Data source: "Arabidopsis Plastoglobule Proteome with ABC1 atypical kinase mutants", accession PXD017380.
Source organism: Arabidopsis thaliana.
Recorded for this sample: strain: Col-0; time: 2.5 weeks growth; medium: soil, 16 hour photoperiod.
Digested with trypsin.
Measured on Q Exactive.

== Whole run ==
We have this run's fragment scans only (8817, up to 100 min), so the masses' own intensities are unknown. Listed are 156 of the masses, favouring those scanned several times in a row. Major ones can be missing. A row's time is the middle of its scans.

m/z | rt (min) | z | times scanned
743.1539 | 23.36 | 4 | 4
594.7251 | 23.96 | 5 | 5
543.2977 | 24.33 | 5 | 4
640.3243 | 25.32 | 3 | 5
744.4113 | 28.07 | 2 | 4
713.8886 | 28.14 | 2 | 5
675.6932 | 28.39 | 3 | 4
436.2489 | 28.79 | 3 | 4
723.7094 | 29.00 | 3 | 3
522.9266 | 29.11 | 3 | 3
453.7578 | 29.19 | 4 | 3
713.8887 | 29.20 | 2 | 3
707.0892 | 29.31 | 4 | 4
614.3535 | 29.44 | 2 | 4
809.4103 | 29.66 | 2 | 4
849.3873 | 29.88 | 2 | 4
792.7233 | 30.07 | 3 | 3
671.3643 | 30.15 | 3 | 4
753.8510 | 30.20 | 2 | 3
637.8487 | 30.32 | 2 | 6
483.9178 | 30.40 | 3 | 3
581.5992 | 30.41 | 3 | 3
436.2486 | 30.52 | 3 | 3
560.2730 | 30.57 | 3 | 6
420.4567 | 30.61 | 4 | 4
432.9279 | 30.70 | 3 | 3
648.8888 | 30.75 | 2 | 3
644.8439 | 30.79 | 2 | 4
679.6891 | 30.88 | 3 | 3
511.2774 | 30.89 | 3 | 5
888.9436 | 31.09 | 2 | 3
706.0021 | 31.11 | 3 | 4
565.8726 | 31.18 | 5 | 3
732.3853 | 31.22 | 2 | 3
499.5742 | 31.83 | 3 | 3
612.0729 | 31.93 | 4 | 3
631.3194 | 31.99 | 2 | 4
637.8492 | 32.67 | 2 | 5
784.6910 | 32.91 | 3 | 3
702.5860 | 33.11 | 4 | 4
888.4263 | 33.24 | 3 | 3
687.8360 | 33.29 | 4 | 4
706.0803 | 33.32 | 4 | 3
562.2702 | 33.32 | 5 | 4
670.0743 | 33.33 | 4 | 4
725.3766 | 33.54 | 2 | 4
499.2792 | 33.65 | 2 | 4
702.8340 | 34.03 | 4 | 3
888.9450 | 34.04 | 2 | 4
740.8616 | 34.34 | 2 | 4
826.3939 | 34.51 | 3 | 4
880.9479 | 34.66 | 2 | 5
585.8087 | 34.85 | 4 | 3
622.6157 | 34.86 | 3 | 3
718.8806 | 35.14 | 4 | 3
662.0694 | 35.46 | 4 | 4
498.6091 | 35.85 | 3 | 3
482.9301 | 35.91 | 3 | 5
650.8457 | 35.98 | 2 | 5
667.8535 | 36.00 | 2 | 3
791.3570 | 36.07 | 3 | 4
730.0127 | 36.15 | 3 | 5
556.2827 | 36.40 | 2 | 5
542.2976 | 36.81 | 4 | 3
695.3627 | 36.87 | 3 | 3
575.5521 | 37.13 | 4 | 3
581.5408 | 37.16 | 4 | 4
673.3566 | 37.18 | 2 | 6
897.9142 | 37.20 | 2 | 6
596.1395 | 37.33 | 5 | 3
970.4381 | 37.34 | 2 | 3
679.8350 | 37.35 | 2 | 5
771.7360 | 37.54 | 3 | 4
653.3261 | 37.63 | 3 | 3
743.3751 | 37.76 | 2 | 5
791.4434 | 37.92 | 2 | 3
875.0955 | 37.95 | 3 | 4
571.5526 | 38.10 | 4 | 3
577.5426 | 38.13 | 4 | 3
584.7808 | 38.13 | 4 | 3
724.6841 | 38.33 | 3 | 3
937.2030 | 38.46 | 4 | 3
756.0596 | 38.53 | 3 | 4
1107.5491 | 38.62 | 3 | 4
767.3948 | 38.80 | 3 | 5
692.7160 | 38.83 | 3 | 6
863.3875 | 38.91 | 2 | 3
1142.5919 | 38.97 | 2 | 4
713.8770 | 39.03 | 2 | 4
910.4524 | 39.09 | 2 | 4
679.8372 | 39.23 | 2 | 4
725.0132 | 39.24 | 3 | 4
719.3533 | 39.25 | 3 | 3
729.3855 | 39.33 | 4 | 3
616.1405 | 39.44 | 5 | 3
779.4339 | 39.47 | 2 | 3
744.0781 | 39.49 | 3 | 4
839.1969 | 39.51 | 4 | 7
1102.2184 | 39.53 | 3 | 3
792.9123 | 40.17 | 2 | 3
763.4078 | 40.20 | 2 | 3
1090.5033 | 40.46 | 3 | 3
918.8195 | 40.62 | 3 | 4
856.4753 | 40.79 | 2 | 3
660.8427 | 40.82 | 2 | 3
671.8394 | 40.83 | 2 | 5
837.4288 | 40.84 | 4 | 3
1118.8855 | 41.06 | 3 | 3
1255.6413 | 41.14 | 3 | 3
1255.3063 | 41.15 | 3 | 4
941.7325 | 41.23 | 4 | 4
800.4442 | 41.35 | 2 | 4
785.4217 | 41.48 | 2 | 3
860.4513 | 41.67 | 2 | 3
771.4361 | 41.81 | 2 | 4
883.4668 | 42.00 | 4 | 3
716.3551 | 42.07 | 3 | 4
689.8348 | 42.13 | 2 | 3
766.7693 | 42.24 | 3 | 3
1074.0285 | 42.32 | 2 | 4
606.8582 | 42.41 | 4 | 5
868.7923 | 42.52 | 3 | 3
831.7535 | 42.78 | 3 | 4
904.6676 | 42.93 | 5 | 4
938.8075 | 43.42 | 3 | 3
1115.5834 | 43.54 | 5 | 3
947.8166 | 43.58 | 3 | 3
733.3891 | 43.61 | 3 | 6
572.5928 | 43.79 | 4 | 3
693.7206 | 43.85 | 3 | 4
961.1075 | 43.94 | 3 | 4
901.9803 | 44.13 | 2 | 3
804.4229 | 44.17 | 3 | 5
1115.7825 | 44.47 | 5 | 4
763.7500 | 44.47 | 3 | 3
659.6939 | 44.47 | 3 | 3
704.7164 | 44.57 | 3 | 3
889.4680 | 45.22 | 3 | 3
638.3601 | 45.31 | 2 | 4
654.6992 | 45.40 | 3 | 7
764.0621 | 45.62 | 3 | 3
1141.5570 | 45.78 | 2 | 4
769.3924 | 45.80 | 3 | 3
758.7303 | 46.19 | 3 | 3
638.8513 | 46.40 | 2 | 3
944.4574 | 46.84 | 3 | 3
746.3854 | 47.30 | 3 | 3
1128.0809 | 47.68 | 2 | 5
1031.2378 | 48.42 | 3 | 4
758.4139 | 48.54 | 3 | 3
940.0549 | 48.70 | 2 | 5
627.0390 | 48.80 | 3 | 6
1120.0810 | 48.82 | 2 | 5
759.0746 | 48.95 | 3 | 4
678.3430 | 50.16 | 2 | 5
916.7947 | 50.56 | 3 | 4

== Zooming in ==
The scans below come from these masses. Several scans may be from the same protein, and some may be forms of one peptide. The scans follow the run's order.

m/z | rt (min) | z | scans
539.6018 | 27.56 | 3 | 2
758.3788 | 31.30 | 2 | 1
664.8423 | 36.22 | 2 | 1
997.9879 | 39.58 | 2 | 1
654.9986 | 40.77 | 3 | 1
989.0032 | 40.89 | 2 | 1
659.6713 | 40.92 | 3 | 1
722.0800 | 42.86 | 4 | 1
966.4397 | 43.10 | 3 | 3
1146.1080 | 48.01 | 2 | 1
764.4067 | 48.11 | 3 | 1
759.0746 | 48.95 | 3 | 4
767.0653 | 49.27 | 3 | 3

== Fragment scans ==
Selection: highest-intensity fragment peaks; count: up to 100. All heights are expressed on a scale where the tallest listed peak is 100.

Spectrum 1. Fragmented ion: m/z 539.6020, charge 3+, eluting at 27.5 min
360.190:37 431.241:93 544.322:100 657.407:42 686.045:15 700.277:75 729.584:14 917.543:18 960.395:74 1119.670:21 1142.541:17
What each peak is: 431.241: y4, 544.322: y5 +I, 657.407: y6 +I, 700.277: b6, 960.395: b8 +PY
Possible sequences:
1. THAC[Carbamidomethyl]TEPYIIAANR: 0.90
Protein: Lipoxygenase 2, chloroplastic (LOX2, P38418)

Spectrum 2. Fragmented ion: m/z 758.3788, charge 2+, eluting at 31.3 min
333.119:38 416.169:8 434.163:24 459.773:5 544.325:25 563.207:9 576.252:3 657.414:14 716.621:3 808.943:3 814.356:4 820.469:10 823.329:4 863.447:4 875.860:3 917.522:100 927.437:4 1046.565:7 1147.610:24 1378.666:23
What each peak is: 544.325: y5, 657.414: y6 +I, 820.469: y7 +Y, 917.522: y8 +P, 1046.565: y9 +E, 1147.610: y10 +T, 1378.666: y12 +AC[Carbamidomethyl]
Possible sequences:
1. HAC[Carbamidomethyl]TEPYIIAANR: 0.99
Protein: Lipoxygenase 2, chloroplastic (LOX2, P38418)

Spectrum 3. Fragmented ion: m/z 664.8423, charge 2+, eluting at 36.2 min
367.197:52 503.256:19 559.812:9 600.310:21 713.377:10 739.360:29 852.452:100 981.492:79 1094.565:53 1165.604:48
What each peak is: 367.197: y3 +YGK, 739.360: y7, 852.452: y8 +L, 981.492: y9 +E, 1094.565: y10 +L, 1165.604: y11 +A
Possible sequences:
1. YALELS[Formyl]SAVYGK: 0.45
2. YALELSS[Formyl]AVYGK: 0.45
The peaks do not settle the modification site.
Protein: Lipoxygenase 2, chloroplastic (LOX2, P38418)

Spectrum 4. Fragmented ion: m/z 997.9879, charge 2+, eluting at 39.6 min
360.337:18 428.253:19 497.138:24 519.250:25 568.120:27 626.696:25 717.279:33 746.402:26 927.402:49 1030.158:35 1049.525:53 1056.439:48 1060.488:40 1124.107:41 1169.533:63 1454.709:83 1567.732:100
What each peak is: 519.250: y4, 927.402: y7 +TC[Carbamidomethyl]F, 1056.439: y8 +E, 1169.533: y9 +I, 1567.732: y14, 428.253: b4
Possible sequences:
1. QSLVNGGGIIETC[Carbamidomethyl]FW[Dioxidation]PGK: 0.35
Protein: Lipoxygenase 2, chloroplastic (LOX2, P38418), if the peptide is right

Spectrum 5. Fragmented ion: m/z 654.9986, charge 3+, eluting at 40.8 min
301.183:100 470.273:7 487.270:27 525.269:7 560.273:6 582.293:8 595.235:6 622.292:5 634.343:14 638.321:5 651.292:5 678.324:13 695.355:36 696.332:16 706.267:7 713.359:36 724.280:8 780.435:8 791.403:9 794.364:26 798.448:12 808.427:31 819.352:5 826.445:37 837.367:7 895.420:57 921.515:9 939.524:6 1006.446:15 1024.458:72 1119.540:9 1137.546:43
What each peak is: 301.183: y3 +PGK, 487.270: y4 +W, 634.343: y5 +F, 794.364: y6 +C[Carbamidomethyl], 895.420: y7 +T, 1024.458: y8 +E, 1137.546: y9 +I, 713.359: b8, 826.445: b9 +I, 939.524: b10 +I, 1006.446: y8-H2O, 1119.540: y9-H2O, 560.273: y9-H2O++, 525.269: b5-NH3, 582.293: b6-NH3, 638.321: b7-H2O, 695.355: b8-H2O, 696.332: b8-NH3, 808.427: b9-H2O, 921.515: b10-H2O, 798.448: a9, 595.235: internal TC[Carbamidomethyl]FW
Possible sequences:
1. QSLVNGGGIIETC[Carbamidomethyl]FWPGK: 0.90
Protein: Lipoxygenase 2, chloroplastic (LOX2, P38418)

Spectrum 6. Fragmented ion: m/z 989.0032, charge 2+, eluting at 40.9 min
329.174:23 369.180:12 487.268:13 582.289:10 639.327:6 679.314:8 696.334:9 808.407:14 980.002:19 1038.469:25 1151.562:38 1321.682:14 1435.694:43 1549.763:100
What each peak is: 487.268: y4, 1038.469: y8, 1151.562: y9 +I, 1321.682: y11 +GI, 1435.694: y13 +GG, 1549.763: y14 +N, 582.289: b6-NH3, 696.334: b8-NH3, 980.002: precursor-H2O++
Possible sequences:
1. QSLVNGGGIIE[Methyl]TC[Carbamidomethyl]FWPGK: 0.40
Protein: Lipoxygenase 2, chloroplastic (LOX2, P38418), if the peptide is right

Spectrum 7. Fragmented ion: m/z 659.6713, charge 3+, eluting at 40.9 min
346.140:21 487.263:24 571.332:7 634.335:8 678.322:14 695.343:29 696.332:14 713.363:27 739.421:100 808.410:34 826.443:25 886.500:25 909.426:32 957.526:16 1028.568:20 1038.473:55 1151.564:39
What each peak is: 487.263: y4, 634.335: y5 +F, 909.426: y7 +TC[Propionamide], 1038.473: y8 +E, 1151.564: y9 +I, 713.363: b8, 826.443: b9 +I, 695.343: b8-H2O, 696.332: b8-NH3
Possible sequences:
1. QSLVNGGGIIETC[Propionamide]FWPGK: 0.40
Protein: Lipoxygenase 2, chloroplastic (LOX2, P38418), if the peptide is right

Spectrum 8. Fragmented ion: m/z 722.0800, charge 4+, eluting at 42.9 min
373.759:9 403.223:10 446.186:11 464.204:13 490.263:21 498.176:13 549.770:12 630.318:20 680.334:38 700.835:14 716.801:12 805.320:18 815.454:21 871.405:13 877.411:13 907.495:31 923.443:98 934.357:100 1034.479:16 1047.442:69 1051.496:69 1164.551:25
What each peak is: 403.223: y3 +EVR, 490.263: y4 +S, 680.334: y5 +W[Trp->Kynurenin], 923.443: y7 +GW, 1051.496: y8 +Q, 805.320: b6, 934.357: b7 +E, 1047.442: b8 +L, 1034.479: y8-NH3, 446.186: b3-H2O
Possible sequences:
1. HYYPDEELITSDEELQGWW[Trp->Kynurenin]SEVR: 0.40
Protein: Lipoxygenase 2, chloroplastic (LOX2, P38418), if the peptide is right

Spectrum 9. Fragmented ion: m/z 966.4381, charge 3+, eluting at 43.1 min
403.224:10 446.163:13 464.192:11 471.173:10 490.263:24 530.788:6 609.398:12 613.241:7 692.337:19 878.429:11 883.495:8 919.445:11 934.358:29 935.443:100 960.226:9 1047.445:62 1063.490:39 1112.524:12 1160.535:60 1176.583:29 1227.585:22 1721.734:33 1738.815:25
What each peak is: 403.224: y3 +EVR, 490.263: y4 +S, 692.337: y5 +W[Oxidation], 878.429: y6 +W, 935.443: y7 +G, 1063.490: y8 +Q, 1176.583: y9 +L, 464.192: b3 +HYY, 934.358: b7, 1047.445: b8 +L, 1160.535: b9 +I, 1721.734: b14, 471.173: internal PDEE
Possible sequences:
1. HYYPDEELITSDEELQGWW[Oxidation]SEVR: 0.75
Protein: Lipoxygenase 2, chloroplastic (LOX2, P38418), if the peptide is right

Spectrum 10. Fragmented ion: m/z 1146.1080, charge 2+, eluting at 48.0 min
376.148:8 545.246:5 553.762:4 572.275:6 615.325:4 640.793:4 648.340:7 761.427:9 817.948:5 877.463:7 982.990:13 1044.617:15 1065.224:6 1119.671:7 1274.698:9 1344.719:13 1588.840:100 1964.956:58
What each peak is: 648.340: y5, 761.427: y6 +L, 1044.617: y9 +GLI, 1344.719: y12 +AND, 1588.840: y14 +PF
Possible sequences:
1. LTIPDYPFANDGLILW[Oxidation]DAIK: 0.35
Protein: Lipoxygenase 2, chloroplastic (LOX2, P38418), if the peptide is right

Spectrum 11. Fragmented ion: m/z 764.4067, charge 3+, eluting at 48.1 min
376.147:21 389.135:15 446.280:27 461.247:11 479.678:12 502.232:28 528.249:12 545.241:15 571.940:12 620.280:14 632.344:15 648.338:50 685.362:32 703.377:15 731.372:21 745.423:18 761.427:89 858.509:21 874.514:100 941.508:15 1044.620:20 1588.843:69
What each peak is: 648.338: y5, 761.427: y6 +L, 874.514: y7 +I, 1044.620: y9 +GL, 1588.843: y14, 703.377: b6, 685.362: b6-H2O, 502.232: internal LW[Oxidation]DA, 545.241: internal PFAND, 620.280: internal PDYPF
Possible sequences:
1. LTIPDYPFANDGLILW[Oxidation]DAIK: 0.35
Protein: Lipoxygenase 2, chloroplastic (LOX2, P38418), if the peptide is right

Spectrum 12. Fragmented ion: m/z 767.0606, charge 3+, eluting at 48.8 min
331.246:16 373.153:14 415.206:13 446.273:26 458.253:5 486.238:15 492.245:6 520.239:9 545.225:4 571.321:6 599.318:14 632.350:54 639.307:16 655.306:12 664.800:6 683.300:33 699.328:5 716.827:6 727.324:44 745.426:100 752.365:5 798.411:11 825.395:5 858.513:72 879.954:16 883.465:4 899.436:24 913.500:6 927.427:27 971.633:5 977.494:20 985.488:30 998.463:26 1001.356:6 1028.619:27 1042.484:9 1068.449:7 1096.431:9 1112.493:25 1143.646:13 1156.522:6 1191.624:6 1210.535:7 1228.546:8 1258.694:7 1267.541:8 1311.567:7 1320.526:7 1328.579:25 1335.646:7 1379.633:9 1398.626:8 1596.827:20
What each peak is: 632.350: y5, 745.426: y6 +L, 858.513: y7 +I, 1028.619: y9 +GL, 1143.646: y10 +D, 727.324: b6, 1042.484: b9 +PFA, 1156.522: b10 +N, 1328.579: b12 +DG, 1311.567: b12-NH3, 699.328: a6, 373.153: internal WDA, 486.238: internal LWDA
Possible sequences:
1. LTIPDYPFANDGLILWDAIK + an aluminium ion in place of three protons (+23.958 Da) (site open): 0.40
Protein: Lipoxygenase 2, chloroplastic (LOX2, P38418), if the peptide is right

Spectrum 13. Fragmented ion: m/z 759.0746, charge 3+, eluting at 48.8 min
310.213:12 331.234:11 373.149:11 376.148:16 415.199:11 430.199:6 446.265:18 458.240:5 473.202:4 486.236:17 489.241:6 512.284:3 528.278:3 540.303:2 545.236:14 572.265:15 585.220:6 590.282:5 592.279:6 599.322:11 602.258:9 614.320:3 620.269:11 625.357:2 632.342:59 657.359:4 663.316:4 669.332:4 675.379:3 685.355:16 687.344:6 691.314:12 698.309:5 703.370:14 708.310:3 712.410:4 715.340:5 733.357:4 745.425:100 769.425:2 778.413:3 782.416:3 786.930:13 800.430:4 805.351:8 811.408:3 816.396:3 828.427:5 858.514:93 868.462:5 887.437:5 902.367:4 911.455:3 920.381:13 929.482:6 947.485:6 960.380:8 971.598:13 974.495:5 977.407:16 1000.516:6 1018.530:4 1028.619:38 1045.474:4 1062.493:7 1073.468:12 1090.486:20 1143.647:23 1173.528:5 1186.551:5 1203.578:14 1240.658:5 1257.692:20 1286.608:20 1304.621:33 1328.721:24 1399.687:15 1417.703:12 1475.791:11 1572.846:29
What each peak is: 331.234: y3 +AIK, 446.265: y4 +D, 632.342: y5 +W, 745.425: y6 +L, 858.514: y7 +I, 971.598: y8 +L, 1028.619: y9 +G, 1143.647: y10 +D, 1257.692: y11 +N, 1328.721: y12 +A, 1475.791: y13 +F, 1572.846: y14 +P, 786.930: y14++, 868.462: y15++ +Y, 974.495: y17++ +PD, 540.303: b5, 703.370: b6 +Y, 800.430: b7 +P, 947.485: b8 +F, 1018.530: b9 +A, 1304.621: b12 +NDG, 1417.703: b13 +L, 1240.658: y11-NH3, 778.413: y14-NH3++, 310.213: b3-H2O, 685.355: b6-H2O, 782.416: b7-H2O, 929.482: b8-H2O, 1000.516: b9-H2O, 1286.608: b12-H2O, 1399.687: b13-H2O, 675.379: a6, 373.149: internal WDA, 415.199: internal LWD, 473.202: internal PDYP, 486.236: internal LWDA, 545.236: internal PFAND, 602.258: internal PFANDG, 691.314: internal PDYPFA
Possible sequences:
1. LTIPDYPFANDGLILWDAIK: 0.99
Protein: Lipoxygenase 2, chloroplastic (LOX2, P38418)

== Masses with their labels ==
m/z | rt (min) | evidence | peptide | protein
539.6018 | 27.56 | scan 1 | THAC[Carbamidomethyl]TEPYIIAANR | LOX2
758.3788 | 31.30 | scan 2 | HAC[Carbamidomethyl]TEPYIIAANR | LOX2
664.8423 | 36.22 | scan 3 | YALELS[Formyl]SAVYGK (site uncertain) | LOX2
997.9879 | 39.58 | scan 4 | QSLVNGGGIIETC[Carbamidomethyl]FW[Dioxidation]PGK (only a guess) | LOX2, if the peptide is right
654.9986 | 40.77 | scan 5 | QSLVNGGGIIETC[Carbamidomethyl]FWPGK | LOX2
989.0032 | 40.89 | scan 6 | QSLVNGGGIIE[Methyl]TC[Carbamidomethyl]FWPGK (only a guess) | LOX2, if the peptide is right
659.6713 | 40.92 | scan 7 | QSLVNGGGIIETC[Propionamide]FWPGK (only a guess) | LOX2, if the peptide is right
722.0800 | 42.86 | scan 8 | HYYPDEELITSDEELQGWW[Trp->Kynurenin]SEVR (only a guess) | LOX2, if the peptide is right
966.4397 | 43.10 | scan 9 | HYYPDEELITSDEELQGWW[Oxidation]SEVR (uncertain) | LOX2, if the peptide is right
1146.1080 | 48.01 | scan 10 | LTIPDYPFANDGLILW[Oxidation]DAIK (only a guess) | LOX2, if the peptide is right
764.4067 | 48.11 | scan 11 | LTIPDYPFANDGLILW[Oxidation]DAIK (only a guess) | LOX2, if the peptide is right
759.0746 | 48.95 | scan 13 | LTIPDYPFANDGLILWDAIK | LOX2
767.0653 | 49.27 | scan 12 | LTIPDYPFANDGLILWDAIK, carrying an aluminium ion in place of three protons (+23.958 Da) at an undetermined site (only a guess) | LOX2, if the peptide is right

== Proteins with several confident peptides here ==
- Scans 1, 2, 3, 5 and 13: 5 peptides of Lipoxygenase 2, chloroplastic (LOX2, P38418). These scans cover residues 558-571, 599-628 and 659-678 of its 896 residues. Scans 4, 6, 7, 8, 9, 10, 11 and 12 may belong here too.